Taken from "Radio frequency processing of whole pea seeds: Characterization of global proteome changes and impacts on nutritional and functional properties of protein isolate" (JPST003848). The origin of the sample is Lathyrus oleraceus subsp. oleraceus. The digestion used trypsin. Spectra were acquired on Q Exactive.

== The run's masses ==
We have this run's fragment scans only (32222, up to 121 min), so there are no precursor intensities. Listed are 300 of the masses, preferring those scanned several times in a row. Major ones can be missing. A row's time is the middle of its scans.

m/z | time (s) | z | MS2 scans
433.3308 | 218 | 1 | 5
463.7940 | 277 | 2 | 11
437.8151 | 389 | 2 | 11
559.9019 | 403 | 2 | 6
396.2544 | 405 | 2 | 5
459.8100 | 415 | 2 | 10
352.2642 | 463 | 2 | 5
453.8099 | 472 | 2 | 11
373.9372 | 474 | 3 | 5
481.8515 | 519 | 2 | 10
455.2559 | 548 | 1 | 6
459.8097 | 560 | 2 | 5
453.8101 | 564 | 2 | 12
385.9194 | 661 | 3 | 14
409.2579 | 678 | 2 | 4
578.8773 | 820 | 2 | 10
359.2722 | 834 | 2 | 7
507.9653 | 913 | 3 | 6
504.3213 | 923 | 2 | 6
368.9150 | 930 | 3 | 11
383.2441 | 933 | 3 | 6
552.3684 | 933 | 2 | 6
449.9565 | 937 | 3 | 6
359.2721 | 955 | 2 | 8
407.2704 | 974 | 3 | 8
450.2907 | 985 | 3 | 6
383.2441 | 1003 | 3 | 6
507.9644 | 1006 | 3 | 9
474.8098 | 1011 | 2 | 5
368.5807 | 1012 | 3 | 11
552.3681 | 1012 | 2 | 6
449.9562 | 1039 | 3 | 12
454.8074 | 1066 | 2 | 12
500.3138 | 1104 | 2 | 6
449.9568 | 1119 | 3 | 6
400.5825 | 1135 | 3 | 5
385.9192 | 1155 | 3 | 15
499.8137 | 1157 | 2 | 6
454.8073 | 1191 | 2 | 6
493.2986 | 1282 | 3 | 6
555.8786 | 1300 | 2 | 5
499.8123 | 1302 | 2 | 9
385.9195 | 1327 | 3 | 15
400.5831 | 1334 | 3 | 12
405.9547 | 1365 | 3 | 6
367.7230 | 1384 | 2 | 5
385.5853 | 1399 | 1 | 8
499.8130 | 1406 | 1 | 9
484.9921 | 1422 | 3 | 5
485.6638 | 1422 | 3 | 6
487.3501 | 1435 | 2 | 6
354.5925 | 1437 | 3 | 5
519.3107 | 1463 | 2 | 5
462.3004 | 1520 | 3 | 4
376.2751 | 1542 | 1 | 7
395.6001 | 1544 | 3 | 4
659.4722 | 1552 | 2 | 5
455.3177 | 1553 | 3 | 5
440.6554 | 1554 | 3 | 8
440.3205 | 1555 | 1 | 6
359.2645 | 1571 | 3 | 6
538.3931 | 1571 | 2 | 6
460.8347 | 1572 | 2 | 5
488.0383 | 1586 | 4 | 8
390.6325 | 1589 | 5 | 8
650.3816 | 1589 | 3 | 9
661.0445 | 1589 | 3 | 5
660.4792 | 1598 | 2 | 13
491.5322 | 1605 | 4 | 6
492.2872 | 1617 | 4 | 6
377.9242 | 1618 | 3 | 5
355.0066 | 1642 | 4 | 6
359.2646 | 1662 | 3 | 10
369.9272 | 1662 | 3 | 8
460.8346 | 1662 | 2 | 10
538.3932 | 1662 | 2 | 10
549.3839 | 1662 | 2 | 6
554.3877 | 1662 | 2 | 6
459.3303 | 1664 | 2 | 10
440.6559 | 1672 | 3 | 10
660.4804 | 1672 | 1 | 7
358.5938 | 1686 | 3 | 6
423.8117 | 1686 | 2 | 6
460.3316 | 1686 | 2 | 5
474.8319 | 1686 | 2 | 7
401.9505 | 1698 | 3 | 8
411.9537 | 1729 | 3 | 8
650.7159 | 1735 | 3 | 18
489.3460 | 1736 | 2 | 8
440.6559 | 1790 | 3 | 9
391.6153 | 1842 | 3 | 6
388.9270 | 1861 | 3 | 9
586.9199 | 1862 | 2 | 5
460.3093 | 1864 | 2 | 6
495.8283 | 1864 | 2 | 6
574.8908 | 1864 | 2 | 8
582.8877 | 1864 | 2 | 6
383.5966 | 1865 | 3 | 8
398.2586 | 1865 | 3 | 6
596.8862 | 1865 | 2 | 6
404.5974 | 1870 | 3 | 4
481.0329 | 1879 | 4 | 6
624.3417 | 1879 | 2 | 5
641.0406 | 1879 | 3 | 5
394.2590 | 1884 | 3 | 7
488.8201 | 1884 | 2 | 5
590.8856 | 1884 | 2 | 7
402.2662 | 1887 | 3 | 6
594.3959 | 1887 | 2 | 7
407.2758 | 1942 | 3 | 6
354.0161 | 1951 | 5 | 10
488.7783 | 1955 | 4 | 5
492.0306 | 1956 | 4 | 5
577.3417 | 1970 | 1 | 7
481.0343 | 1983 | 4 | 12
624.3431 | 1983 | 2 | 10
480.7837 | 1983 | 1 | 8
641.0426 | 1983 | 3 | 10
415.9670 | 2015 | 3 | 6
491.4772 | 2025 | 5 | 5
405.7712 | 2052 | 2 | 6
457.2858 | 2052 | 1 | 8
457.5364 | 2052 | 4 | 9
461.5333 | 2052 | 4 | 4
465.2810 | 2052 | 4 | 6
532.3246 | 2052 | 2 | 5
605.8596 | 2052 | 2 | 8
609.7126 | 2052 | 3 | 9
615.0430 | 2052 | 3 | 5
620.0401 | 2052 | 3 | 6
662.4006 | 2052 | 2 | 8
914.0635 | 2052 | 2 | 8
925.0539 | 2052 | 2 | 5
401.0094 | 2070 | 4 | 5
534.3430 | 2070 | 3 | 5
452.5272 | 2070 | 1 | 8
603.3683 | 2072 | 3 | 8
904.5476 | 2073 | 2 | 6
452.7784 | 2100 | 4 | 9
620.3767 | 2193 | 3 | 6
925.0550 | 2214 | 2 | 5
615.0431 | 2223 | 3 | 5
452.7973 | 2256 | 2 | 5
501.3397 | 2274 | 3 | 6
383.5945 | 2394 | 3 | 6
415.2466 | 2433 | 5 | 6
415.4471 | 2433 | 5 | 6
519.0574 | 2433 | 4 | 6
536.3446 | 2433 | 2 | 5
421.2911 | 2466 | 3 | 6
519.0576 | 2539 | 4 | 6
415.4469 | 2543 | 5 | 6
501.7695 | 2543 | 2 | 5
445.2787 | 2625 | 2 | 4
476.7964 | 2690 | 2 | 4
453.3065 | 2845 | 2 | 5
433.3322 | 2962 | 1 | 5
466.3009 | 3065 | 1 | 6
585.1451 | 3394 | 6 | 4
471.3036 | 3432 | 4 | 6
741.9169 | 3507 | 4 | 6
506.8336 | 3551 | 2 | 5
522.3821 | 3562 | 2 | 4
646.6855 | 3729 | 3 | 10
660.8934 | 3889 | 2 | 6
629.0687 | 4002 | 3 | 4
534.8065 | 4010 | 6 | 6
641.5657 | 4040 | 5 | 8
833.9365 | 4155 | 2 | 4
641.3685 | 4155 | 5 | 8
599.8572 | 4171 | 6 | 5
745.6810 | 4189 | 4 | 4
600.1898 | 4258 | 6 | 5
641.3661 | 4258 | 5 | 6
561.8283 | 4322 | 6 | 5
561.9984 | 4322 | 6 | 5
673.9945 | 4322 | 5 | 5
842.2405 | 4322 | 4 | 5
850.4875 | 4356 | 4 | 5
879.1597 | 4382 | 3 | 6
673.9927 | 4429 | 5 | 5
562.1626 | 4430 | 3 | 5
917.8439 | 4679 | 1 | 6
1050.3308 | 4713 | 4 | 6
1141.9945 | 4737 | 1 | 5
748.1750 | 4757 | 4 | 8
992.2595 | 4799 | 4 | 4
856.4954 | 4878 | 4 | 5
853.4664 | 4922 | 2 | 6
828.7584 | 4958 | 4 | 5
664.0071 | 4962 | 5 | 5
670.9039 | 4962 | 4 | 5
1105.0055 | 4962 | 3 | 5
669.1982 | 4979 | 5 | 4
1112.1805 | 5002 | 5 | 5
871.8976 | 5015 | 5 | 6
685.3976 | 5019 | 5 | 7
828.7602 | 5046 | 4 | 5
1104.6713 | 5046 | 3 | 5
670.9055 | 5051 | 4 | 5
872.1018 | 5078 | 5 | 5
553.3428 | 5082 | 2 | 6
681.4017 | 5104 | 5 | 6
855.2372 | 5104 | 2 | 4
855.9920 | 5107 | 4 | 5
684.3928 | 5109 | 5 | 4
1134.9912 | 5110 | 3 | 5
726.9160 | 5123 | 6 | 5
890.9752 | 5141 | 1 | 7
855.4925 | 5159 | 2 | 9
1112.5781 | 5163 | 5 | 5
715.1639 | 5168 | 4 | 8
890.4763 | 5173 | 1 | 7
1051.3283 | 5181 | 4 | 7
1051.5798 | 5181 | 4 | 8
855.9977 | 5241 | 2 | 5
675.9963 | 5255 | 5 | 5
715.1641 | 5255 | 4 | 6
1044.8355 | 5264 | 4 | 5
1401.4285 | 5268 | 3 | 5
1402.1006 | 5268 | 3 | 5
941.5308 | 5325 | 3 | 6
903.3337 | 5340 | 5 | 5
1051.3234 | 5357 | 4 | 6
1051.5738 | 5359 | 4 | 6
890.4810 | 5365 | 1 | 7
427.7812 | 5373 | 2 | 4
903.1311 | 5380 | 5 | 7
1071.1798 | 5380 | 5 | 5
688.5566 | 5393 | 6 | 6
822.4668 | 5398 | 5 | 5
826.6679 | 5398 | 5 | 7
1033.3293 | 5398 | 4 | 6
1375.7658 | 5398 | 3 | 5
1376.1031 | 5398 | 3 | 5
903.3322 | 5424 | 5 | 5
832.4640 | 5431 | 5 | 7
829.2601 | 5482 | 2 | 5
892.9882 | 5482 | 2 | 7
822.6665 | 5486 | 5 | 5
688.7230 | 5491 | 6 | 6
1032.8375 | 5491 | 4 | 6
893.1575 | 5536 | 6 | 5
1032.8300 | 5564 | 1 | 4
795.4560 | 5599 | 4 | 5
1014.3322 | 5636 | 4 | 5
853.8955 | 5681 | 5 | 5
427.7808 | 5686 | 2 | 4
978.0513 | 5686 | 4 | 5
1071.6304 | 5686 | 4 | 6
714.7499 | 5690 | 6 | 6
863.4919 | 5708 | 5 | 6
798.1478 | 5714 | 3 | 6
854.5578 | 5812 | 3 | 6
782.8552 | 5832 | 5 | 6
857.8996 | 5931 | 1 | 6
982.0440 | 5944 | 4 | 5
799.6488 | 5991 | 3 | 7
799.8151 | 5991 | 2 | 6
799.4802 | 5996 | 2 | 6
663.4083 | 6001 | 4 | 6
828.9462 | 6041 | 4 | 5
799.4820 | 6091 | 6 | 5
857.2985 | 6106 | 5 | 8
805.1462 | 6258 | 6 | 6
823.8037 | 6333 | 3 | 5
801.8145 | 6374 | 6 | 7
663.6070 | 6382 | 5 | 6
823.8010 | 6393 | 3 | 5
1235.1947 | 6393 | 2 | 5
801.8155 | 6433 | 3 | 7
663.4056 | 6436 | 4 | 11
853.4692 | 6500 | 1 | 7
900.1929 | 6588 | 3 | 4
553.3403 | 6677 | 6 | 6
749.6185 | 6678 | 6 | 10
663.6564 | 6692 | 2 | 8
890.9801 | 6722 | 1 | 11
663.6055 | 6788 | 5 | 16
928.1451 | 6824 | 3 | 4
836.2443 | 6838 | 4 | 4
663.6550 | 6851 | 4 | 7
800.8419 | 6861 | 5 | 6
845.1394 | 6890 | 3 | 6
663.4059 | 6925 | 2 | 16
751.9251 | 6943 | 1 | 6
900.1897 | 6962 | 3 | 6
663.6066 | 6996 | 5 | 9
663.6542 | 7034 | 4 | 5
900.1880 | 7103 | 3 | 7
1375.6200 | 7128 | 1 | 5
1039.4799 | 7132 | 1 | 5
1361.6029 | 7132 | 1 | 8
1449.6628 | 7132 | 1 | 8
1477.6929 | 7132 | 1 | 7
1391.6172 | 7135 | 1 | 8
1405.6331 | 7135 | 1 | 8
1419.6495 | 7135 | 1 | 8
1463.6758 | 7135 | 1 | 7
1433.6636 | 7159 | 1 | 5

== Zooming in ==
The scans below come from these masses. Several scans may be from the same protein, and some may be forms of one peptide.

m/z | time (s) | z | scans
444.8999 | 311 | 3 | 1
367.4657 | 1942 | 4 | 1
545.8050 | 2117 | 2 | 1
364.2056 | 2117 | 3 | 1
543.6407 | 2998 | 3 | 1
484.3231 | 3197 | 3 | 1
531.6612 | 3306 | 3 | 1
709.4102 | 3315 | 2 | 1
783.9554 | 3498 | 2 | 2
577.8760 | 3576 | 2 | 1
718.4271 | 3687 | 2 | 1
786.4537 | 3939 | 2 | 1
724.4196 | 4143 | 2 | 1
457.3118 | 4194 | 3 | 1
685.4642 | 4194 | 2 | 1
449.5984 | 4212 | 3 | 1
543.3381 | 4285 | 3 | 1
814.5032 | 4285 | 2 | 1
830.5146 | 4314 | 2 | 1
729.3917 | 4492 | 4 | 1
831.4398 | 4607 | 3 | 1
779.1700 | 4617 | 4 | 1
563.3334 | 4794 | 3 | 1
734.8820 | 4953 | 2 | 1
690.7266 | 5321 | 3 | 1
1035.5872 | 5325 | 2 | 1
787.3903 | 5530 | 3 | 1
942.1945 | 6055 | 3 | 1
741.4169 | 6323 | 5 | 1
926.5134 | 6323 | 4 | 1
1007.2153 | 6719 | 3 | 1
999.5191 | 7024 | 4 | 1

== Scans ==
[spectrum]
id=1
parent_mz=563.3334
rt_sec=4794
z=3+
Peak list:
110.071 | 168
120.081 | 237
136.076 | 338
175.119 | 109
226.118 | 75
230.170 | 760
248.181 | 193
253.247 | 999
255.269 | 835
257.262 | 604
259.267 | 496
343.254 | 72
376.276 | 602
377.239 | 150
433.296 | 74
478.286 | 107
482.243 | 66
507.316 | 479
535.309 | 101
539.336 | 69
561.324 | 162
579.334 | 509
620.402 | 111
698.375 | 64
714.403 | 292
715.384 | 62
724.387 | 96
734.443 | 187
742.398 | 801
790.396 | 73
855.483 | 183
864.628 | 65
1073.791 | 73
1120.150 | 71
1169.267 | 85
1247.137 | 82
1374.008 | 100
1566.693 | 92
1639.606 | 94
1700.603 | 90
Peak assignments: y1 +K(+229.16) 376.276; y2 +M 507.316; y3 +L 620.402; y4 +N 734.443; b1 +(+229.16)-F 377.239; b2 +T 478.286; b3 +T 579.334; b4 +Y 742.398; b5 +I 855.483; b3-H2O 561.324; b4-H2O 724.387; a4 714.403; Imm-F 120.081; Imm-Y 136.076; whole tag 230.170
Proposed peptides:
  (+229.16)-FTTYIVNLMK(+229.16) (high)
Protein: Beta-galactosidase (KIW84_051904, A0A9D4WQC7)

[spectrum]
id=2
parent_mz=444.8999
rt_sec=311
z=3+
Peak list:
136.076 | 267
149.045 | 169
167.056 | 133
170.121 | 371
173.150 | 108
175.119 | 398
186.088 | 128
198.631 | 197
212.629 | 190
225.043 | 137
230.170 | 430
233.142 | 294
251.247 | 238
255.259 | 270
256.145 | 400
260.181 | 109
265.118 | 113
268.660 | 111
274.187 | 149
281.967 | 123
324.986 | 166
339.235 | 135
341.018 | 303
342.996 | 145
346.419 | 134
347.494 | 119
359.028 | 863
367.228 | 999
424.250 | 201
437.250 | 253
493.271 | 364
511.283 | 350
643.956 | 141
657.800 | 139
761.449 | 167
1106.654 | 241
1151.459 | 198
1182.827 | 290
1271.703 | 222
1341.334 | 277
Peak assignments: y1 +R 175.119; y2 +V 274.187; y3 +Y 437.250; b1 +(+229.16)-H 367.228; b2 +G 424.250; b2 2+ 212.629; b3 +S 511.283; b3 2+ 256.145; b3-H2O 493.271; a1 339.235; Imm-Y 136.076; whole tag 230.170
Proposed peptides:
  (+229.16)-HGSAGQEYVR (high)
Protein: a variant or close relative of Dehydrin DHN2 (DHN2, P28640)

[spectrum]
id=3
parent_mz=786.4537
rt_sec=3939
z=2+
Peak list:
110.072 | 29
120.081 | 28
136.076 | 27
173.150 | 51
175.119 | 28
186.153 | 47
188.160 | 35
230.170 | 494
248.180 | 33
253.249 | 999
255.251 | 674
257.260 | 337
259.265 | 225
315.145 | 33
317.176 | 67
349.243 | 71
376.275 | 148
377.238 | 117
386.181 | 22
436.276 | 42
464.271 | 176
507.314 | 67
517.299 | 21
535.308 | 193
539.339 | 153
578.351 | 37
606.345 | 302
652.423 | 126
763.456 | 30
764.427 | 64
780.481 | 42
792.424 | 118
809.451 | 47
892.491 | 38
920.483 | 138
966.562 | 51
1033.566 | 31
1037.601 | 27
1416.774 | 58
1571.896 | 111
Peak assignments: y1 +K(+229.16) 376.275; y2 +Y 539.339; y3 +L 652.423; y4 +Q 780.481; y5 +W 966.562; y6 +A 1037.601; b1 +(+229.16)-F 377.238; b2 +S 464.271; b3 +A 535.308; b4 +A 606.345; b5 +W 792.424; b6 +Q 920.483; b7 +L 1033.566; y4-NH3 763.456; b3-H2O 517.299; a1 349.243; a2 436.276; a3 507.314; a4 578.351; a5 764.427; a6 892.491; precursor 1571.896; internal-AWQ 386.181; Imm-F 120.081; Imm-Y 136.076; whole tag 230.170
Proposed peptides:
  (+229.16)-FSAAWQLYK(+229.16) (high)
Protein: phosphoenolpyruvate carboxylase (KIW84_044165, A0A9D5ASN8)

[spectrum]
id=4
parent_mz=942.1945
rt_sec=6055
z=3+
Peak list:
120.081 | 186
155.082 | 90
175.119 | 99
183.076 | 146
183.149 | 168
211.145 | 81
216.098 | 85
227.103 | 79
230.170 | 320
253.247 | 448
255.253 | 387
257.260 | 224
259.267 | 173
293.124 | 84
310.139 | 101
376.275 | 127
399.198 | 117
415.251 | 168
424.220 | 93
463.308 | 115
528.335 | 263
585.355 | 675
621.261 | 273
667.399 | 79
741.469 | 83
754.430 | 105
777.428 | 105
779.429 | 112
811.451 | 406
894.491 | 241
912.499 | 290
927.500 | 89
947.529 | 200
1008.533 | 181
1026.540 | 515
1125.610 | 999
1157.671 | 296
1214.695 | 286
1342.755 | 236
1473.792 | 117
Peak assignments: y1 +R 175.119; y7 777.428; y9 +GL 947.529; y11 +PI 1157.671; y12 +G 1214.695; y14 +GA 1342.755; y15 +M 1473.792; b2 +(+229.16)-AN 415.251; b3 +I 528.335; b4 +G 585.355; b6 +PE 811.451; b7 +T 912.499; b8 +N 1026.540; b9 +V 1125.610; b7-H2O 894.491; b8-H2O 1008.533; internal-GP 155.082; internal-PI-CO 183.149; internal-PI 211.145; internal-TN 216.098; internal-PE 227.103; whole tag 230.170
Proposed peptides:
  (+229.16)-ANIGPETNVLIMGAGPIGLVTMLSAR (high)
Protein: Enoyl reductase (ER) domain-containing protein (KIW84_013055, A0A9D5BJB5)

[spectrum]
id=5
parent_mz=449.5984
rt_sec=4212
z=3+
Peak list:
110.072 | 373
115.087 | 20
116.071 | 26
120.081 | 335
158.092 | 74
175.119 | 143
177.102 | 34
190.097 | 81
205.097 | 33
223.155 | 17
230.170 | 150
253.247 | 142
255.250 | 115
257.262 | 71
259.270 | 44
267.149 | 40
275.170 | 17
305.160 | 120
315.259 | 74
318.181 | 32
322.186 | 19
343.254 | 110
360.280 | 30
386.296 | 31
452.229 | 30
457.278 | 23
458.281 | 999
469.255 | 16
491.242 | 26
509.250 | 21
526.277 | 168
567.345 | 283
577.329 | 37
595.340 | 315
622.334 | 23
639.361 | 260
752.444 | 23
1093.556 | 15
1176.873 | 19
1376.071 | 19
Peak assignments: y1 +R 175.119; y2 +F 322.186; y3 +F 469.255; y4 +G 526.277; y5 +L 639.361; y6 +I 752.444; b1 +(+229.16)-I 343.254; b2 +D 458.281; b3 +H 595.340; y1-NH3 158.092; y2-NH3 305.160; y3-NH3 452.229; y4-NH3 509.250; y5-NH3 622.334; b3-H2O 577.329; a1 315.259; a3 567.345; internal-GF-CO 177.102; internal-GF 205.097; internal-LGF 318.181; Imm-H 110.072; Imm-F 120.081; whole tag 230.170
Proposed peptides:
  (+229.16)-IDHILGFFR (high)
Protein: 4-alpha-glucanotransferase (KIW84_032761, A0A9D4XZG1)

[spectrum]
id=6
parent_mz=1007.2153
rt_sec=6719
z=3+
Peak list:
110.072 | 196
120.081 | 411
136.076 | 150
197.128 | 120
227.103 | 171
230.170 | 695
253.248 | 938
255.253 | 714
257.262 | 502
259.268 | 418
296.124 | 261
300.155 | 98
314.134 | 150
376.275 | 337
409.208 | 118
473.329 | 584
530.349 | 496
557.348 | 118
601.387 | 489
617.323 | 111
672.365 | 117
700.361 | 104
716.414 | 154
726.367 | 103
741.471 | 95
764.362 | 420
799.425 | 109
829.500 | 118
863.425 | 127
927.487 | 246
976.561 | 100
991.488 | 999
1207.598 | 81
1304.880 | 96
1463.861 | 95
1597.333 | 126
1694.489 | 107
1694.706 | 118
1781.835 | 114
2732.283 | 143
Peak assignments: y1 +K(+229.16) 376.275; y2 +P 473.329; y3 +G 530.349; y4 +A 601.387; y5 +D 716.414; y6 +L 829.500; y7 +F 976.561; b4 617.323; b5 +M(+15.99) 764.362; b6 +V 863.425; b7 +Q 991.488; b5-CH4SO 700.361; b6-CH4SO 799.425; b7-CH4SO 927.487; internal-PE 227.103; internal-PES-H2O 296.124; internal-LEG 300.155; internal-PES 314.134; Imm-F 120.081; whole tag 230.170
Proposed peptides:
  (+229.16)-SWGGM(+15.99)VQPESLLEGLLTFLDAGPK(+229.16) (fairly high)
Protein: UBX domain-containing protein (KIW84_043335, A0A9D4XF23)

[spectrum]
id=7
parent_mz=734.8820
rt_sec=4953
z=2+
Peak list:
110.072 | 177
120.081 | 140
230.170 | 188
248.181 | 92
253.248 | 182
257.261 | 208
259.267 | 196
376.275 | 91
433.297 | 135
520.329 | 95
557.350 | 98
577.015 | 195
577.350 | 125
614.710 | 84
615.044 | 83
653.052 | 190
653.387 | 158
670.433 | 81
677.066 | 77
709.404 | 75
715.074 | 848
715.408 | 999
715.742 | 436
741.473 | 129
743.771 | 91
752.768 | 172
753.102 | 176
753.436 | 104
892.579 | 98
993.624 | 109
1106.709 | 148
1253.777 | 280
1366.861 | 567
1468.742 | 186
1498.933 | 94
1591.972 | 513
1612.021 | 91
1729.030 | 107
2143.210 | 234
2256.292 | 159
Peak assignments: precursor 1468.742; Imm-F 120.081; whole tag 230.170
Proposed peptides:
  (+229.16)-MFYLFFESR (low)
Protein: Carboxypeptidase (KIW84_064906, A0A9D4WDI8), if the peptide is right

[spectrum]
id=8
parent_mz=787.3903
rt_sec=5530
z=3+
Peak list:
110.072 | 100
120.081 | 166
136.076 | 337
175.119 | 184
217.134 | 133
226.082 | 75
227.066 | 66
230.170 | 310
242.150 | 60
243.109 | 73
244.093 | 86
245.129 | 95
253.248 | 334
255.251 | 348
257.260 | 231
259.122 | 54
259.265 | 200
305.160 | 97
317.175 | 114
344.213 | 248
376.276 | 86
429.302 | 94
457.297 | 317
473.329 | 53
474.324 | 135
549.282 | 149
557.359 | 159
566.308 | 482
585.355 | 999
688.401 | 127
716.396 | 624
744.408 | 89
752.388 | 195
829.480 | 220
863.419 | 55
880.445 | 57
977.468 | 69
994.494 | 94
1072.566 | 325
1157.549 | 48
Peak assignments: y1 +R 175.119; y4 +PFF 566.308; y5 +W 752.388; y6 +Q 880.445; y7 +N 994.494; y8 +Y 1157.549; b1 +(+229.16)-N 344.213; b2 +L 457.297; b3 +Q 585.355; b4 +M 716.396; b5 +L 829.480; b7 +QD 1072.566; y2-NH3 305.160; y4-NH3 549.282; y6-NH3 863.419; y7-NH3 977.468; a2 429.302; a3 557.359; a4 688.401; internal-PF-CO 217.134; internal-LQ 242.150; internal-NQ 243.109; internal-QD 244.093; internal-PF 245.129; Imm-F 120.081; Imm-Y 136.076; whole tag 230.170
Proposed peptides:
  (+229.16)-NLQMLQDMYNQWPFFR (high)
Protein: a variant or close relative of phosphoenolpyruvate carboxylase (KIW84_044165, A0A9D5ASN8)

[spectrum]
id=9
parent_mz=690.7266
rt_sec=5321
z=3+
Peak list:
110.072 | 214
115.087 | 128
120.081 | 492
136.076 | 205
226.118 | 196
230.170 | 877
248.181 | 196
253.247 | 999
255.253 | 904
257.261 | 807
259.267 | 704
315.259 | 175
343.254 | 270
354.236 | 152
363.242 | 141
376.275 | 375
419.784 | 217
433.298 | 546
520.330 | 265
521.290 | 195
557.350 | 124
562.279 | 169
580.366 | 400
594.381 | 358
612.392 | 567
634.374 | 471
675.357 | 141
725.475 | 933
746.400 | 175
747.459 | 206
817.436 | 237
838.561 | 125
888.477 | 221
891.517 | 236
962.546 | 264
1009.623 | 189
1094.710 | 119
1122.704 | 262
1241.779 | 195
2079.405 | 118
Peak assignments: y5 562.279; y6 +L 675.357; y7 +A 746.400; y8 +A 817.436; y9 +A 888.477; b1 +(+229.16)-I 343.254; b4 +PAT 612.392; b5 +L 725.475; b6 +I 838.561; b4-H2O 594.381; a1 315.259; whole tag 230.170
Proposed peptides:
  (+229.16)-IPATLIADSAAAALMQAGR (high)
Protein: Methylthioribose-1-phosphate isomerase (KIW84_013725, A0A9D5BKZ2)

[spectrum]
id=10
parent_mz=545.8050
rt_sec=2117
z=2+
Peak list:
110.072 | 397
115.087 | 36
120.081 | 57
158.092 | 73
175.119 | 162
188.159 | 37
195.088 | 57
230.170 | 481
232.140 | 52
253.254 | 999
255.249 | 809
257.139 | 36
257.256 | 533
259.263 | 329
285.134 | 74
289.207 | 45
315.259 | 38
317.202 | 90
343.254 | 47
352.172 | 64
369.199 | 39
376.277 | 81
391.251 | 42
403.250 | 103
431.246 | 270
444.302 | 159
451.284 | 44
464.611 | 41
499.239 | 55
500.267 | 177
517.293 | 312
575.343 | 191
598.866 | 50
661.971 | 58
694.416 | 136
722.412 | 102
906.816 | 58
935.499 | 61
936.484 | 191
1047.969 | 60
Peak assignments: y1 +R 175.119; y2 +G 232.140; y3 +H 369.199; b1 +(+229.16)-L 343.254; b2 +T 444.302; b3 +M 575.343; b4 +F 722.412; y1-NH3 158.092; y3-NH3 352.172; y4-NH3 499.239; a1 315.259; a4 694.416; Imm-H 110.072; Imm-F 120.081; whole tag 230.170
Proposed peptides:
  (+229.16)-LTMFHGR (high)
Protein: phosphoenolpyruvate carboxylase (KIW84_044165, A0A9D5ASN8)

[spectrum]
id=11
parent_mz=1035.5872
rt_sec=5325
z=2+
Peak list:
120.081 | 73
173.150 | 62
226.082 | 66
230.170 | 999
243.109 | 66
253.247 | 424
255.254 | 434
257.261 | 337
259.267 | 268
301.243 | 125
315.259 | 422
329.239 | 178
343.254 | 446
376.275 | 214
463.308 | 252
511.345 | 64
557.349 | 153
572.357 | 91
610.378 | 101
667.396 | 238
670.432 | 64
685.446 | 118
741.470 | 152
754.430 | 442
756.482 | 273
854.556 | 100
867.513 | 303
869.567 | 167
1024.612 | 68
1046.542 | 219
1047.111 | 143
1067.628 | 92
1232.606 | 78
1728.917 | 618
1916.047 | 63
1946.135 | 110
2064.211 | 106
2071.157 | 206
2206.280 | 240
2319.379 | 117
Peak assignments: y11 1046.542; y13 +AD 1232.606; b1 +(+229.16)-I 343.254; b3 +PA 511.345; a1 315.259; whole tag 230.170
Proposed peptides:
  (+229.16)-IPATLIADSAAAALMQAGR (low)
Protein: Methylthioribose-1-phosphate isomerase (KIW84_013725, A0A9D5BKZ2), if the peptide is right

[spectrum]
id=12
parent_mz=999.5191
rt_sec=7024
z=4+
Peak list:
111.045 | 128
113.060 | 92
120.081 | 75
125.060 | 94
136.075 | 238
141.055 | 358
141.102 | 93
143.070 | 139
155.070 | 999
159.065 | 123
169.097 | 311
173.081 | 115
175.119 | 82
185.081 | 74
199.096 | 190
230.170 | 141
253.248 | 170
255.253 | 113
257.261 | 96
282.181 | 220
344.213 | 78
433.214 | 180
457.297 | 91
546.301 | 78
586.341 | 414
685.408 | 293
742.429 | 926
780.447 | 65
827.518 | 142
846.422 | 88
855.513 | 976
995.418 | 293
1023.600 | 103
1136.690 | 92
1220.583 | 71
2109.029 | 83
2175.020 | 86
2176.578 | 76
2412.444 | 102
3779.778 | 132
Peak assignments: y1 +R 175.119; y4 +GNS 433.214; y5 +L 546.301; y7 +NW 846.422; y8 +C[+45.9877] 995.418; b1 +[+229.1629]-N 344.213; b2 +L 457.297; b3 +E 586.341; b4 +V 685.408; b5 +G 742.429; b6 +I 855.513; b8 +PA 1023.600; b9 +L 1136.690; a6 827.518; internal-PA-CO 141.102; internal-PA 169.097; internal-IPA 282.181; Imm-Y 136.075; whole tag 230.170
Proposed peptides:
  [+229.1629]-NLEVGIPALLEDGISLLVYAGEYDLIC[+45.9877]NWLGNSR (fairly high)
Protein: Carboxypeptidase (KIW84_064906, A0A9D4WDI8)

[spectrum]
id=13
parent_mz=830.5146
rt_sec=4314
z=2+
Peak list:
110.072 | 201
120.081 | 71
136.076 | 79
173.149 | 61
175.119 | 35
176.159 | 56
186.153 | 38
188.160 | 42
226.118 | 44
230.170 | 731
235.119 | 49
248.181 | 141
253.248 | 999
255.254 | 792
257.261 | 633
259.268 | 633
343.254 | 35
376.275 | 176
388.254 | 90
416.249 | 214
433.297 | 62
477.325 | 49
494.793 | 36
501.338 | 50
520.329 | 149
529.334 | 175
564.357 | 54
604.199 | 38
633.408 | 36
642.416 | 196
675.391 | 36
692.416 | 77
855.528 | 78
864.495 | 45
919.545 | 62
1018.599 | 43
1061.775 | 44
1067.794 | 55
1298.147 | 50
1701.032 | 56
Peak assignments: y1 +K(+229.16) 376.275; y2 +T 477.325; y3 +S 564.357; y4 +Q 692.416; y6 +NI 919.545; y7 +V 1018.599; b1 +(+229.16)-W 416.249; b2 +L 529.334; b3 +L 642.416; b5 +VN 855.528; y4-NH3 675.391; a1 388.254; a2 501.338; whole tag 230.170
Proposed peptides:
  (+229.16)-WLLVNIQSTK(+229.16) (high)
Protein: UBX domain-containing protein (KIW84_043335, A0A9D4XF23)

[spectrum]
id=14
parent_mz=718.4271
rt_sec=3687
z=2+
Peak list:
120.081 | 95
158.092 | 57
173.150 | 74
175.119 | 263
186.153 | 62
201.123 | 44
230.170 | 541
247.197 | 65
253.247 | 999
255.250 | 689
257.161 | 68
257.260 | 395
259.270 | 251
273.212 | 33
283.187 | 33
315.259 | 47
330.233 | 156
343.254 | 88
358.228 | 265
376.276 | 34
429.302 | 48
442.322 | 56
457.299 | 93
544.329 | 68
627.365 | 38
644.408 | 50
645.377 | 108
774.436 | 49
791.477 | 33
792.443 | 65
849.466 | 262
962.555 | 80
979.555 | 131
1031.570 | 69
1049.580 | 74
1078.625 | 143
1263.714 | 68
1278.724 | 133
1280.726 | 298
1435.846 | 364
Peak assignments: y1 +R 175.119; y6 644.408; y7 +F 791.477; y9 +ST 979.555; y10 +V 1078.625; b1 +(+229.16)-Q 358.228; b2 +V 457.299; b3 +S 544.329; b4 +T 645.377; b5 +F 792.443; b6 +G 849.466; b7 +L 962.555; b8 +S 1049.580; y1-NH3 158.092; y2-NH3 257.161; b4-H2O 627.365; b5-H2O 774.436; b8-H2O 1031.570; a1 330.233; a2 429.302; precursor 1435.846; Imm-F 120.081; whole tag 230.170
Proposed peptides:
  (+229.16)-QVSTFGLSLVR (high)
Protein: phosphoenolpyruvate carboxylase (KIW84_044165, A0A9D5ASN8)

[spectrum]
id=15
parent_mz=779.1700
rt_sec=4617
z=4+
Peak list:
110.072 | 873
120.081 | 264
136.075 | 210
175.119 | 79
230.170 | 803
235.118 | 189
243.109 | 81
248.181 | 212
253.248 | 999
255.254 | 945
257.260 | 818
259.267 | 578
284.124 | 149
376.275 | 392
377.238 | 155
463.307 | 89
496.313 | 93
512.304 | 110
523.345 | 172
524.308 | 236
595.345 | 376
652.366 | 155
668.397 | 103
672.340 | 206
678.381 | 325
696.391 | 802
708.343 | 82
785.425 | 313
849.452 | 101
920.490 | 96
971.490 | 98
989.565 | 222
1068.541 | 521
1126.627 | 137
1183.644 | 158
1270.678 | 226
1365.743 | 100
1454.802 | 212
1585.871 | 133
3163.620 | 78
Peak assignments: y1 +K[+229.1629] 376.275; y2 +F 523.345; y3 +C[+45.9877] 672.340; y4 +L 785.425; y6 +AD 971.490; y7 +P 1068.541; b1 +[+229.1629]-F 377.238; b2 +F 524.308; b3 +A 595.345; b4 +T 696.391; b7 +PPV 989.565; b8 +H 1126.627; b9 +G 1183.644; b10 +S 1270.678; b12 +LA 1454.802; b4-H2O 678.381; b11-H2O 1365.743; a2 496.313; a4 668.397; internal-HP 235.118; internal-NQ 243.109; internal-PAD 284.124; Imm-H 110.072; Imm-F 120.081; whole tag 230.170
Proposed peptides:
  [+229.1629]-FFATPPVHGSLANQIVHPADLC[+45.9877]FK[+229.1629] (fairly high)
Protein: Enoyl reductase (ER) domain-containing protein (KIW84_013055, A0A9D5BJB5)

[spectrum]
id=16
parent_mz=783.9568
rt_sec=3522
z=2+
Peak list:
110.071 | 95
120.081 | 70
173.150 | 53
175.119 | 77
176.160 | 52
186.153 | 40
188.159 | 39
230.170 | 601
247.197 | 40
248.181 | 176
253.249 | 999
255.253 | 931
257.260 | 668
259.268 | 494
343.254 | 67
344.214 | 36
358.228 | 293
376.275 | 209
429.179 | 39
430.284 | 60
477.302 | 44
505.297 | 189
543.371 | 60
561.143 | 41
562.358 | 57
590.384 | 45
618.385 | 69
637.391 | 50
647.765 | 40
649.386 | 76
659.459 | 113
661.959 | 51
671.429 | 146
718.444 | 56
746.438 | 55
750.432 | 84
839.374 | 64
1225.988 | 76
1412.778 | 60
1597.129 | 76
Peak assignments: y1 +K(+229.16) 376.275; y2 +W 562.358; y3 +S 649.386; y4 +T 750.432; b1 +(+229.16)-Q 358.228; b2 +F 505.297; b3 +L 618.385; b4 +Q 746.438; a2 477.302; a3 590.384; a4 718.444; Imm-F 120.081; whole tag 230.170
Proposed peptides:
  (+229.16)-QFLQATSWK(+229.16) (high)
Protein: UBX domain-containing protein (KIW84_043335, A0A9D4XF23)

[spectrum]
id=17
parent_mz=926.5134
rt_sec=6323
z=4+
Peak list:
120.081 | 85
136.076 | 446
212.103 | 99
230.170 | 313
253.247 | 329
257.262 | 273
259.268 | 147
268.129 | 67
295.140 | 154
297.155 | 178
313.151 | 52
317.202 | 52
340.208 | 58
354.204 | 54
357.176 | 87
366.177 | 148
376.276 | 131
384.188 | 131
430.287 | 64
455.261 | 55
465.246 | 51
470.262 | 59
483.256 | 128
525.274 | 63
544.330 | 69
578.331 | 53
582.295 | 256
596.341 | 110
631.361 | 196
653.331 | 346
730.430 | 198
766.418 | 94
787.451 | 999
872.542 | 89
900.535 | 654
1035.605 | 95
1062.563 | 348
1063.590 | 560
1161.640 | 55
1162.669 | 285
Peak assignments: y1 +K[+229.1629] 376.276; y2 +C[+45.9877] 525.274; y3 +G 582.295; y4 +A 653.331; y5 +I 766.418; y7 2+ +AQ 483.256; y8 +P 1062.563; y9 +V 1161.640; b1 +[+229.1629]-S 317.202; b2 +I 430.287; b3 +N 544.330; b4 +S 631.361; b5 +V 730.430; b6 +G 787.451; b7 +L 900.535; b8 +Y 1063.590; b9 +V 1162.669; a7 872.542; a8 1035.605; internal-PGG 212.103; internal-PAQ 297.155; internal-PGGT 313.151; internal-PSTA 357.176; internal-PGGTA 384.188; internal-PSTAL 470.262; Imm-Y 136.076; whole tag 230.170
Proposed peptides:
  [+229.1629]-SINSVGLYVPGGTAVLPSTALMLAVPAQIAGC[+45.9877]K[+229.1629] (fairly high)
Protein: Histidinol dehydrogenase, chloroplastic (KIW84_014580, A0A9D5BNL5)

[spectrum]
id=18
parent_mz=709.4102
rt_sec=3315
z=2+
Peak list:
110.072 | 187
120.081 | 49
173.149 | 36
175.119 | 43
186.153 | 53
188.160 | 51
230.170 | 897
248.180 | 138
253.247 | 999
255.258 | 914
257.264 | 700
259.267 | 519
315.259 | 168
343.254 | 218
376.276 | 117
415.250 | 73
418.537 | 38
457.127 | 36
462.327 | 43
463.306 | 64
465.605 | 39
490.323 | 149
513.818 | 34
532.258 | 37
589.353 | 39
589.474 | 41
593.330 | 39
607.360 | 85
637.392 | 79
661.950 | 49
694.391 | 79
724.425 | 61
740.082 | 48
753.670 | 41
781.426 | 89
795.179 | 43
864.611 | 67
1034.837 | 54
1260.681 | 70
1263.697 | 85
Peak assignments: y1 +K(+229.16) 376.276; y2 +S 463.306; y4 +GS 607.360; y5 +S 694.391; y6 +S 781.426; b1 +(+229.16)-L 343.254; b2 +F 490.323; b3 +F 637.392; b4 +S 724.425; y4-H2O 589.353; a1 315.259; a2 462.327; Imm-F 120.081; whole tag 230.170
Proposed peptides:
  (+229.16)-LFFSSGSSK(+229.16) (high)
Protein: Uncharacterized protein (KIW84_030934, A0A9D4XPW4)

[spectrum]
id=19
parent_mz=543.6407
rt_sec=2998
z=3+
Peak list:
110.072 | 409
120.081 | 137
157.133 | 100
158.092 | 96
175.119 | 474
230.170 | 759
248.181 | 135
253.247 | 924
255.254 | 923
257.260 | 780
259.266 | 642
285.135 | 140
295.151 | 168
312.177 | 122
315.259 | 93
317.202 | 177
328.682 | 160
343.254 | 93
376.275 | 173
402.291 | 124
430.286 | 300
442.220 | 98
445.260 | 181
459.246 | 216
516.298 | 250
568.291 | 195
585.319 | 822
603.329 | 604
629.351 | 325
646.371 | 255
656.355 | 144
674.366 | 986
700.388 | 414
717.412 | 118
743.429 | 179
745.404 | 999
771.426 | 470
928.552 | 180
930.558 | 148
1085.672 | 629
Peak assignments: y1 +R 175.119; y2 +H 312.177; y3 +F 459.246; y5 +GI 629.351; y6 +A 700.388; y7 +A 771.426; b2 +(+229.16)-TN 445.260; b3 +A 516.298; b4 +S 603.329; b5 +A 674.366; b6 +A 745.404; y1-NH3 158.092; y2-NH3 295.151; y3-NH3 442.220; b4-H2O 585.319; b5-H2O 656.355; a5 646.371; a6 717.412; internal-FH 285.135; Imm-H 110.072; Imm-F 120.081; whole tag 230.170
Proposed peptides:
  (+229.16)-TNASAALAAGIFHR (high)
Protein: Imidazole glycerol phosphate synthase hisHF (KIW84_054929, A0A9D4WXC4)

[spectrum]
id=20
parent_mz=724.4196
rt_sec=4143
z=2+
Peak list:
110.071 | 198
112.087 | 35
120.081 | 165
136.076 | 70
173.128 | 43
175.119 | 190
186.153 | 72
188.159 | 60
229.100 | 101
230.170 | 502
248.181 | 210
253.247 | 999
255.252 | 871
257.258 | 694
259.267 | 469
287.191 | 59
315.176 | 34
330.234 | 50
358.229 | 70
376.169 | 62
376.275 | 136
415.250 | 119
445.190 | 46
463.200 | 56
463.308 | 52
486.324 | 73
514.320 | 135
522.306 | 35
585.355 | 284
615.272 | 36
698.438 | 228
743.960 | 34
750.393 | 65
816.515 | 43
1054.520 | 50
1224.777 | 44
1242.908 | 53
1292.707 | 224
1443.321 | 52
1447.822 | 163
Peak assignments: y1 +R 175.119; y4 +FSI 522.306; y6 +PM 750.393; b1 +(+229.16)-G 287.191; b2 +A 358.229; b3 +G 415.250; b4 +V 514.320; b5 +A 585.355; b6 +I 698.438; a2 330.234; a4 486.324; precursor 1447.822; internal-PMF 376.169; internal-PMFS 463.200; Imm-R-NH3 112.087; Imm-F 120.081; whole tag 230.170
Proposed peptides:
  (+229.16)-GAGVAIPMFSIR (high)
Protein: 4-alpha-glucanotransferase (KIW84_032761, A0A9D4XZG1)

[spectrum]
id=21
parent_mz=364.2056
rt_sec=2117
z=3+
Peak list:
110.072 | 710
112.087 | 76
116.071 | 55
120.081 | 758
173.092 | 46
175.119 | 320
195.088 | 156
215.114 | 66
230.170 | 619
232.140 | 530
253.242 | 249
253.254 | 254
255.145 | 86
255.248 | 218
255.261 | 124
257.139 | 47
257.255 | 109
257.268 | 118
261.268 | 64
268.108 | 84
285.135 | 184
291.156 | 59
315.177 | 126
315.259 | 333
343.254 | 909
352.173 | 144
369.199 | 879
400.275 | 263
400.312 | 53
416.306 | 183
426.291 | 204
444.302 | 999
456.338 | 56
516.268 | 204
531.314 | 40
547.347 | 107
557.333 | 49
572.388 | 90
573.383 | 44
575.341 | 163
Same neutral mass as scan 10, in a different charge state and at about the same time. Recurring here: that scan's b1, b2, b3, y1, y2 and y3.
Peak assignments: y1 +R 175.119; y2 +G 232.140; y3 +H 369.199; y4 +F 516.268; b1 +(+229.16)-L 343.254; b2 +T 444.302; b3 +M 575.341; y2-NH3 215.114; y3-NH3 352.173; b2-H2O 426.291; b3-H2O 557.333; a1 315.259; a2 416.306; a3 547.347; internal-HG 195.088; internal-FH-CO 257.139; internal-FH 285.135; Imm-H 110.072; Imm-R-NH3 112.087; Imm-F 120.081; whole tag 230.170
Proposed peptides:
  (+229.16)-LTMFHGR (high)
Protein: phosphoenolpyruvate carboxylase (KIW84_044165, A0A9D5ASN8)

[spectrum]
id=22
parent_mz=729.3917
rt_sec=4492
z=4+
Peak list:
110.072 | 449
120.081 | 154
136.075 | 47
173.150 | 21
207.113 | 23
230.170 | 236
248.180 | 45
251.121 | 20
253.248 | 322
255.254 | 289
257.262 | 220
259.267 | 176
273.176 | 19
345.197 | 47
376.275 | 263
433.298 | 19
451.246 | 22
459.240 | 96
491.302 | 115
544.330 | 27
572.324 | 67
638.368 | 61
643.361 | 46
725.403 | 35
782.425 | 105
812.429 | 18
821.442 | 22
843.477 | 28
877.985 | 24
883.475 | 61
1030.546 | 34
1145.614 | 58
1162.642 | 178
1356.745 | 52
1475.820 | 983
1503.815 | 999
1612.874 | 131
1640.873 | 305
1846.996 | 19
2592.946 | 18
Peak assignments: y1 +K(+229.16) 376.275; y2 +D 491.302; y3 +F 638.368; y4 +S 725.403; y5 +G 782.425; y6 +T 883.475; y7 +F 1030.546; b1 +(+229.16)-D 345.197; b2 +N 459.240; b3 +L 572.324; b4 +A 643.361; b6 +SL 843.477; b8 +YR 1162.642; b10 +PP 1356.745; b11 +F 1503.815; b12 +H 1640.873; b8-NH3 1145.614; b12-NH3 2+ 812.429; a3 544.330; a11 1475.820; a12 1612.874; Imm-H 110.072; Imm-F 120.081; Imm-Y 136.075; whole tag 230.170
Proposed peptides:
  (+229.16)-DNLASLYRPPFHLMFTGSFDK(+229.16) (high)
Protein: UBX domain-containing protein (KIW84_043335, A0A9D4XF23)

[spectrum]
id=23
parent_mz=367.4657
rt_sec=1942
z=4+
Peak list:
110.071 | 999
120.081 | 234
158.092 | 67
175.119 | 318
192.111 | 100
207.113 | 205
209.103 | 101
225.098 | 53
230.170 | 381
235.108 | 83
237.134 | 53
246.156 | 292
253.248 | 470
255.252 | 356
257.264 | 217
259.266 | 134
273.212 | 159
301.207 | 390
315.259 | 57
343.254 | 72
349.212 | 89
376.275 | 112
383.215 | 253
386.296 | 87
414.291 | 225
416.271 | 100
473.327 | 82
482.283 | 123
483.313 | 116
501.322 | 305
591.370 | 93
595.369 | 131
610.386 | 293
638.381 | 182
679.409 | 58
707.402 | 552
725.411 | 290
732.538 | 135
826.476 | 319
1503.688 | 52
Peak assignments: y1 +R 175.119; y2 +A 246.156; y3 +H 383.215; y3 2+ 192.111; y4 +V 482.283; y5 +I 595.369; b1 +(+229.16)-A 301.207; b2 +L 414.291; b3 +S 501.322; b4 +H 638.381; b5 +S 725.411; y1-NH3 158.092; b3-H2O 483.313; b5-H2O 707.402; a1 273.212; a2 386.296; a3 473.327; a4 610.386; internal-SF-CO 207.113; internal-HA 209.103; internal-SH 225.098; internal-SF 235.108; internal-VH 237.134; Imm-H 110.071; Imm-F 120.081; whole tag 230.170
Proposed peptides:
  (+229.16)-ALSHSFIVHAR (high)
Protein: Histidinol dehydrogenase, chloroplastic (KIW84_014580, A0A9D5BNL5)

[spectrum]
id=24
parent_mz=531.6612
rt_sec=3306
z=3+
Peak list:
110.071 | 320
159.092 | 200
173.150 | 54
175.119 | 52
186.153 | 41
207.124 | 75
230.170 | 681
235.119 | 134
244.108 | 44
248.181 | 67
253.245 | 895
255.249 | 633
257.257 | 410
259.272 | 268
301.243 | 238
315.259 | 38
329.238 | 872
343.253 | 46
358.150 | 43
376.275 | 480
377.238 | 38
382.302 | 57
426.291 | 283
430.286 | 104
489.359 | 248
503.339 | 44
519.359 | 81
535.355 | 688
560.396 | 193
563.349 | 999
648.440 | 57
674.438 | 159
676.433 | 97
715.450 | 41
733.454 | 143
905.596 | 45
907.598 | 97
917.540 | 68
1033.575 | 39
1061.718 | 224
Peak assignments: y1 +K(+229.16) 376.275; y2 +L 489.359; y3 +A 560.396; y4 +N 674.438; y6 +GW 917.540; b1 +(+229.16)-V 329.238; b2 +P 426.291; b3 +H 563.349; b4 +I 676.433; b5 +G 733.454; b7 +WN 1033.575; b5-H2O 715.450; a1 301.243; a3 535.355; a4 648.440; internal-PH-CO 207.124; internal-PH 235.119; internal-GW 244.108; internal-GWN 358.150; Imm-H 110.071; Imm-W 159.092; whole tag 230.170
Proposed peptides:
  (+229.16)-VPHIGWNALK(+229.16) (high)
Protein: Imidazole glycerol phosphate synthase hisHF (KIW84_054929, A0A9D4WXC4)

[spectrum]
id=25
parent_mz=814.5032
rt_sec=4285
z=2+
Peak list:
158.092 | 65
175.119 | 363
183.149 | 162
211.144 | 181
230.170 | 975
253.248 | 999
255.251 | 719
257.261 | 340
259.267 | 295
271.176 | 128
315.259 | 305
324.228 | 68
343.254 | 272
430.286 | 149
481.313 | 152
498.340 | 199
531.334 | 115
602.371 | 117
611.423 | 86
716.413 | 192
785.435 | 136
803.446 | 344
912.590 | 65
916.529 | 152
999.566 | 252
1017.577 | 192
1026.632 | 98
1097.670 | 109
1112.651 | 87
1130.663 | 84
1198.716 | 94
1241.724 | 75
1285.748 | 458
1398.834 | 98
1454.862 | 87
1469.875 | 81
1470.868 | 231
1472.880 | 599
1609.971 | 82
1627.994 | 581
Peak assignments: y1 +R 175.119; y4 +PIL 498.340; y5 +L 611.423; y8 +SLT 912.590; y9 +N 1026.632; y10 +A 1097.670; y11 +T 1198.716; y12 +S 1285.748; b1 +(+229.16)-I 343.254; b2 +S 430.286; b3 +T 531.334; b4 +A 602.371; b5 +N 716.413; b6 +S 803.446; b7 +L 916.529; b8 +T 1017.577; b9 +L 1130.663; y1-NH3 158.092; y2-NH3 271.176; y4-NH3 481.313; b6-H2O 785.435; b8-H2O 999.566; b9-H2O 1112.651; a1 315.259; precursor 1627.994; internal-LP-CO 183.149; internal-LP 211.144; internal-LPI 324.228; whole tag 230.170
Proposed peptides:
  (+229.16)-ISTANSLTLPILR (medium)

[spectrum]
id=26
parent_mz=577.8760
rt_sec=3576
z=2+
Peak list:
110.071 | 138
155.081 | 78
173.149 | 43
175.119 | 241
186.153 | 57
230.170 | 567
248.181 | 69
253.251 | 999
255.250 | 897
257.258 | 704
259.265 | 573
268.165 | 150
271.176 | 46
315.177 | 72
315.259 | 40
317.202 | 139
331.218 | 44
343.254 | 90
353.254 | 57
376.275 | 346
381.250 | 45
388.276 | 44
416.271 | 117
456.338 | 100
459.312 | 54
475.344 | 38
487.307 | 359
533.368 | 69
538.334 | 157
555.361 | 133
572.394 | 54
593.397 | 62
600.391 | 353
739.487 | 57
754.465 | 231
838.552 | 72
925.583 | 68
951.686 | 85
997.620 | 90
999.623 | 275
Peak assignments: y1 +R 175.119; y5 555.361; y7 +AL 739.487; y8 +V 838.552; b1 +(+229.16)-S 317.202; b2 +V 416.271; b3 +A 487.307; b4 +L 600.391; b6 +PG 754.465; y2-NH3 271.176; y5-NH3 538.334; a2 388.276; a3 459.312; a4 572.394; internal-LPG 268.165; internal-VALP 381.250; whole tag 230.170
Proposed peptides:
  (+229.16)-SVALPGLLR (high)
Protein: Uncharacterized protein (KIW84_032378, A0A9D5AWI5)

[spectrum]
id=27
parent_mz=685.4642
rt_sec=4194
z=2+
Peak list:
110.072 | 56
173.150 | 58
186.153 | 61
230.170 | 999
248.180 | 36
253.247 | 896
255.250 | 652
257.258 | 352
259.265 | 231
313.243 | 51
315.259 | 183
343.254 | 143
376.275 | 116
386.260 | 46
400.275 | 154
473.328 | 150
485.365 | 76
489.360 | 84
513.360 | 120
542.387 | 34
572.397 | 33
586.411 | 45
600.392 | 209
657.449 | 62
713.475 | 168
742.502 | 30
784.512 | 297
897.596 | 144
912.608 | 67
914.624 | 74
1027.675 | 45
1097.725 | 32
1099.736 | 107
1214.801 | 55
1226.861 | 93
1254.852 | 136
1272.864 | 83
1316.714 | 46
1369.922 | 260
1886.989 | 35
Peak assignments: y2 +K(+229.16)P 473.328; y3 +L 586.411; y4 +A 657.449; y8 1027.675; b1 +(+229.16)-I 343.254; b2 +G 400.275; b3 +L 513.360; b4 +S 600.392; b5 +L 713.475; b6 +A 784.512; b7 +L 897.596; b8 +K(+229.16) 1254.852; a1 315.259; a3 485.365; a4 572.397; a8 1226.861; precursor 1369.922; internal-ALK(+229.16) 542.387; whole tag 230.170
Proposed peptides:
  (+229.16)-IGLSLALK(+229.16)P (high)
Protein: Outer plastidial membrane protein porin (POR1, P42054)

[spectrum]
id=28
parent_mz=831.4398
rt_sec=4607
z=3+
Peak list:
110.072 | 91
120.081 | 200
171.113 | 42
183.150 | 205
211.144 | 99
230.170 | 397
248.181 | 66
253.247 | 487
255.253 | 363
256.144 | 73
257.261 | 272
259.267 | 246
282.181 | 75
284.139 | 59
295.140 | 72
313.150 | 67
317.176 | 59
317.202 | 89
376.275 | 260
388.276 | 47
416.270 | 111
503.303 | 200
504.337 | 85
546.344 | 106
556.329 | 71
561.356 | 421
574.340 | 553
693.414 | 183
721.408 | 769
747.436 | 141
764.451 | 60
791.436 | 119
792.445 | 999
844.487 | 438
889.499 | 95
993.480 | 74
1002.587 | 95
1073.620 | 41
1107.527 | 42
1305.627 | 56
Peak assignments: y1 +K[+229.1629] 376.275; y2 +Q 504.337; y3 +G 561.356; y4 +W 747.436; y5 +P 844.487; y6 +C[+45.9877] 993.480; y7 +N 1107.527; y9 +PT 1305.627; b1 +[+229.1629]-S 317.202; b2 +V 416.270; b3 +S 503.303; b4 +A 574.340; b5 +F 721.408; b6 +A 792.445; b7 +P 889.499; b8 +I 1002.587; b9 +A 1073.620; b4-H2O 556.329; a2 388.276; a4 546.344; a5 693.414; a6 764.451; internal-PI-CO 183.150; internal-PI 211.144; internal-PW-CO 256.144; internal-API 282.181; internal-PW 284.139; internal-NPT-H2O 295.140; internal-NPT 313.150; Imm-F 120.081; whole tag 230.170
Proposed peptides:
  [+229.1629]-SVSAFAPIANPTNC[+45.9877]PWGQK[+229.1629] (fairly high)
Protein: S-formylglutathione hydrolase (KIW84_062752, A0A9D4W5V3)

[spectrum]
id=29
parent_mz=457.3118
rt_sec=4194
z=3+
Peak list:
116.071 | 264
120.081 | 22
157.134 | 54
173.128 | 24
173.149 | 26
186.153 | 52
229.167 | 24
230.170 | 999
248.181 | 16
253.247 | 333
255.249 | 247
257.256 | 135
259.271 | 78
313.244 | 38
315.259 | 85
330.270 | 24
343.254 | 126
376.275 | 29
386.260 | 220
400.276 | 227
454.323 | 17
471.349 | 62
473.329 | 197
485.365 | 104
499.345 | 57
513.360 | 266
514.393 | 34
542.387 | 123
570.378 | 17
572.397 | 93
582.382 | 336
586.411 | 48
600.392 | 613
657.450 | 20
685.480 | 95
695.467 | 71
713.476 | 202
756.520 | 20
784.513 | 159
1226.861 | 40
Same neutral mass as scan 27, at another charge and at about the same time. Recurring here: scan 27's b2, b3, b4, b5, b6, y2, y3 and y4.
Peak assignments: y1 +P 116.071; y2 +K(+229.16) 473.329; y3 +L 586.411; y4 +A 657.450; b1 +(+229.16)-I 343.254; b2 +G 400.276; b3 +L 513.360; b4 +S 600.392; b5 +L 713.476; b6 +A 784.513; b4-H2O 582.382; b5-H2O 695.467; a1 315.259; a3 485.365; a4 572.397; a5 685.480; a6 756.520; internal-LK(+229.16) 471.349; internal-ALK(+229.16) 542.387; whole tag 230.170
Proposed peptides:
  (+229.16)-IGLSLALK(+229.16)P (high)
Protein: Outer plastidial membrane protein porin (POR1, P42054)

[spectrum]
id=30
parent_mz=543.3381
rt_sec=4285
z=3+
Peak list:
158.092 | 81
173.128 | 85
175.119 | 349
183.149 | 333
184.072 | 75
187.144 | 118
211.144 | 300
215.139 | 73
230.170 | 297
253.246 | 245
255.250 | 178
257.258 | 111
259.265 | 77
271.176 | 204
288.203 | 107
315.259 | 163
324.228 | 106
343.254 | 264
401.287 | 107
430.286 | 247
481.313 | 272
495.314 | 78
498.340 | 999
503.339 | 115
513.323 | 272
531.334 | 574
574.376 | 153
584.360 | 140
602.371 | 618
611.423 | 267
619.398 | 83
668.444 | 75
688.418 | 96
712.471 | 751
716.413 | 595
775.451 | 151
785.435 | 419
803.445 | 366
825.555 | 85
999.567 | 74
Peak assignments: y1 +R 175.119; y2 +L 288.203; y3 +I 401.287; y4 +P 498.340; y5 +L 611.423; y6 +T 712.471; y7 +L 825.555; b1 +(+229.16)-I 343.254; b2 +S 430.286; b3 +T 531.334; b4 +A 602.371; b5 +N 716.413; b6 +S 803.445; y1-NH3 158.092; y2-NH3 271.176; y4-NH3 481.313; b3-H2O 513.323; b4-H2O 584.360; b6-H2O 785.435; b8-H2O 999.567; a1 315.259; a3 503.339; a4 574.376; a5 688.418; a6 775.451; internal-LP-CO 183.149; internal-LT-CO 187.144; internal-LP 211.144; internal-LT 215.139; internal-LPI 324.228; whole tag 230.170
Proposed peptides:
  (+229.16)-ISTANSLTLPILR (medium)

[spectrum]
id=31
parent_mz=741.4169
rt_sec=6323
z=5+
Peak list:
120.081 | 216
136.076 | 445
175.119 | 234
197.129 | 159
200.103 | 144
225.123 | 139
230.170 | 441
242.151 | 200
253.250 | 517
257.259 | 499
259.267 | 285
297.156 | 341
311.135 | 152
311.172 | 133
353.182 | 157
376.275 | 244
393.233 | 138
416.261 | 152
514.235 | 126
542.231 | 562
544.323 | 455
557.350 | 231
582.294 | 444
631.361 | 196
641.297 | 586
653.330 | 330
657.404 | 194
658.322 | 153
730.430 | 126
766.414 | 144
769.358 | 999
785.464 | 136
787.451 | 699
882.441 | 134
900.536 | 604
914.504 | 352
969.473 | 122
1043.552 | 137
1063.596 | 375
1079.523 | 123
Same neutral mass as scan 17, in a different charge state and at about the same time. The peaks in common include scan 17's b5, b6, b7, b8, y1, y3, y4 and y5.
Peak assignments: y1 +K[+229.1629] 376.275; y3 +GC[+45.9877] 582.294; y4 +A 653.330; y5 +I 766.414; b4 631.361; b5 +V 730.430; b6 +G 787.451; b7 +L 900.536; b8 +Y 1063.596; internal-IAG 242.151; internal-PAQ 297.156; internal-VPGG 311.172; Imm-Y 136.076; whole tag 230.170
Proposed peptides:
  [+229.1629]-SINSVGLYVPGGTAVLPSTALMLAVPAQIAGC[+45.9877]K[+229.1629] (fairly high)
Protein: Histidinol dehydrogenase, chloroplastic (KIW84_014580, A0A9D5BNL5)

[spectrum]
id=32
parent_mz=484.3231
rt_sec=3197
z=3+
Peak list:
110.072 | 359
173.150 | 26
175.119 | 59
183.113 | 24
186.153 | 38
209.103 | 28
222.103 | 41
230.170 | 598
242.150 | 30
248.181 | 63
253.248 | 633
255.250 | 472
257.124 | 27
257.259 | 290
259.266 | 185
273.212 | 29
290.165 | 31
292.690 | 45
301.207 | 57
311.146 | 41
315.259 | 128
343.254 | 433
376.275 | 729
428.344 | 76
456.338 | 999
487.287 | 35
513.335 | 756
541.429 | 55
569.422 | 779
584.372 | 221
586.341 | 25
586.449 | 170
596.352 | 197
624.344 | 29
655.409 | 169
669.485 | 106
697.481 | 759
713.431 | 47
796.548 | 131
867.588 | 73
Peak assignments: y1 +K(+229.16) 376.275; y2 +H 513.335; y3 +A 584.372; y3 2+ 292.690; y4 +A 655.409; b1 +(+229.16)-L 343.254; b2 +L 456.338; b3 +L 569.422; b4 +Q 697.481; b5 +V 796.548; b6 +A 867.588; a1 315.259; a2 428.344; a3 541.429; a4 669.485; internal-AH 209.103; internal-LQ 242.150; Imm-H 110.072; whole tag 230.170
Proposed peptides:
  (+229.16)-LLLQVAAHK(+229.16) (high)
Protein: phosphoenolpyruvate carboxylase (KIW84_044165, A0A9D5ASN8)

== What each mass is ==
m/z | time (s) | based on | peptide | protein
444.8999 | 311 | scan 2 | (+229.16)-HGSAGQEYVR | a variant or close relative of DHN2
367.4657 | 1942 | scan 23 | (+229.16)-ALSHSFIVHAR | Histidinol dehydrogenase, chloroplastic (A0A9D5BNL5)
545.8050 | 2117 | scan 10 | (+229.16)-LTMFHGR | phosphoenolpyruvate carboxylase (A0A9D5ASN8)
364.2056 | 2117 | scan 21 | (+229.16)-LTMFHGR | phosphoenolpyruvate carboxylase (A0A9D5ASN8)
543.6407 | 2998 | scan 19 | (+229.16)-TNASAALAAGIFHR | Imidazole glycerol phosphate synthase hisHF (A0A9D4WXC4)
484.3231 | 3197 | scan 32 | (+229.16)-LLLQVAAHK(+229.16) | phosphoenolpyruvate carboxylase (A0A9D5ASN8)
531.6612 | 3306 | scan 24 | (+229.16)-VPHIGWNALK(+229.16) | Imidazole glycerol phosphate synthase hisHF (A0A9D4WXC4)
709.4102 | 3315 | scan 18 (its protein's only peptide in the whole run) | (+229.16)-LFFSSGSSK(+229.16) | Uncharacterized protein (A0A9D4XPW4) (rests on one peptide)
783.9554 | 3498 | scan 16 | (+229.16)-QFLQATSWK(+229.16) | UBX domain-containing protein (A0A9D4XF23)
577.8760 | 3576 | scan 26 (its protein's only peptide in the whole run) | (+229.16)-SVALPGLLR | Uncharacterized protein (A0A9D5AWI5) (rests on one peptide)
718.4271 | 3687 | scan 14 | (+229.16)-QVSTFGLSLVR | phosphoenolpyruvate carboxylase (A0A9D5ASN8)
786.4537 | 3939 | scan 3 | (+229.16)-FSAAWQLYK(+229.16) | phosphoenolpyruvate carboxylase (A0A9D5ASN8)
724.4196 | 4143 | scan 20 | (+229.16)-GAGVAIPMFSIR | 4-alpha-glucanotransferase (A0A9D4XZG1)
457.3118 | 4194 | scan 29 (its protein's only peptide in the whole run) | (+229.16)-IGLSLALK(+229.16)P | POR1 (rests on one peptide)
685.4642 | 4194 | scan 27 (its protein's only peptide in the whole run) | (+229.16)-IGLSLALK(+229.16)P | POR1 (rests on one peptide)
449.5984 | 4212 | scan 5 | (+229.16)-IDHILGFFR | 4-alpha-glucanotransferase (A0A9D4XZG1)
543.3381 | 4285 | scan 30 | (+229.16)-ISTANSLTLPILR (uncertain) | -
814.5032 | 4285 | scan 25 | (+229.16)-ISTANSLTLPILR (uncertain) | -
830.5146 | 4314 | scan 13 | (+229.16)-WLLVNIQSTK(+229.16) | UBX domain-containing protein (A0A9D4XF23)
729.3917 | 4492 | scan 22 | (+229.16)-DNLASLYRPPFHLMFTGSFDK(+229.16) | UBX domain-containing protein (A0A9D4XF23)
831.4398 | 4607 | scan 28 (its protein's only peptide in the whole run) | [+229.1629]-SVSAFAPIANPTNC[+45.9877]PWGQK[+229.1629] | S-formylglutathione hydrolase (A0A9D4W5V3) (rests on one peptide)
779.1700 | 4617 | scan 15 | [+229.1629]-FFATPPVHGSLANQIVHPADLC[+45.9877]FK[+229.1629] | Enoyl reductase (ER) domain-containing protein (A0A9D5BJB5)
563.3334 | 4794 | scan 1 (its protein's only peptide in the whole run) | (+229.16)-FTTYIVNLMK(+229.16) | Beta-galactosidase (A0A9D4WQC7) (rests on one peptide)
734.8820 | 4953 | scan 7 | (+229.16)-MFYLFFESR (uncertain) | Carboxypeptidase (A0A9D4WDI8), if the peptide is right
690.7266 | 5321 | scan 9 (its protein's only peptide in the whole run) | (+229.16)-IPATLIADSAAAALMQAGR | Methylthioribose-1-phosphate isomerase (A0A9D5BKZ2) (rests on one peptide)
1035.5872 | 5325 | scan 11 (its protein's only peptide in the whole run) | (+229.16)-IPATLIADSAAAALMQAGR (uncertain) | Methylthioribose-1-phosphate isomerase (A0A9D5BKZ2), if the peptide is right (rests on one peptide)
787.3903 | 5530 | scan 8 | (+229.16)-NLQMLQDMYNQWPFFR | a variant or close relative of phosphoenolpyruvate carboxylase (A0A9D5ASN8)
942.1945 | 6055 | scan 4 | (+229.16)-ANIGPETNVLIMGAGPIGLVTMLSAR | Enoyl reductase (ER) domain-containing protein (A0A9D5BJB5)
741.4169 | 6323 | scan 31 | [+229.1629]-SINSVGLYVPGGTAVLPSTALMLAVPAQIAGC[+45.9877]K[+229.1629] | Histidinol dehydrogenase, chloroplastic (A0A9D5BNL5)
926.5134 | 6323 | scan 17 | [+229.1629]-SINSVGLYVPGGTAVLPSTALMLAVPAQIAGC[+45.9877]K[+229.1629] | Histidinol dehydrogenase, chloroplastic (A0A9D5BNL5)
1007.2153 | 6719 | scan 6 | (+229.16)-SWGGM(+15.99)VQPESLLEGLLTFLDAGPK(+229.16) | UBX domain-containing protein (A0A9D4XF23)
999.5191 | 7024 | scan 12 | [+229.1629]-NLEVGIPALLEDGISLLVYAGEYDLIC[+45.9877]NWLGNSR | Carboxypeptidase (A0A9D4WDI8)

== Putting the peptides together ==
- Scans 3, 8, 10, 14, 21 and 32: 5 peptides of phosphoenolpyruvate carboxylase (KIW84_044165, A0A9D5ASN8) or of its close relatives.
- Scans 4 and 15: 2 peptides of Enoyl reductase (ER) domain-containing protein (KIW84_013055, A0A9D5BJB5). These scans cover residues 126-149 and 175-200 of its 362 residues.
- Scans 5 and 20: 2 peptides of 4-alpha-glucanotransferase (KIW84_032761, A0A9D4XZG1). These scans cover residues 210-221 and 502-510 of its 911 residues.
- Scans 6, 13, 16 and 22: 4 peptides of UBX domain-containing protein (KIW84_043335, A0A9D4XF23). These scans cover residues 31-39, 160-180, 191-200 and 265-288 of its 458 residues.
- Scans 17, 23 and 31: 2 peptides of Histidinol dehydrogenase, chloroplastic (KIW84_014580, A0A9D5BNL5). These scans cover residues 163-195 and 346-356 of its 482 residues.
- Scans 19 and 24: 2 peptides of Imidazole glycerol phosphate synthase hisHF (KIW84_054929, A0A9D4WXC4). These scans cover residues 166-175 and 546-559 of its 580 residues.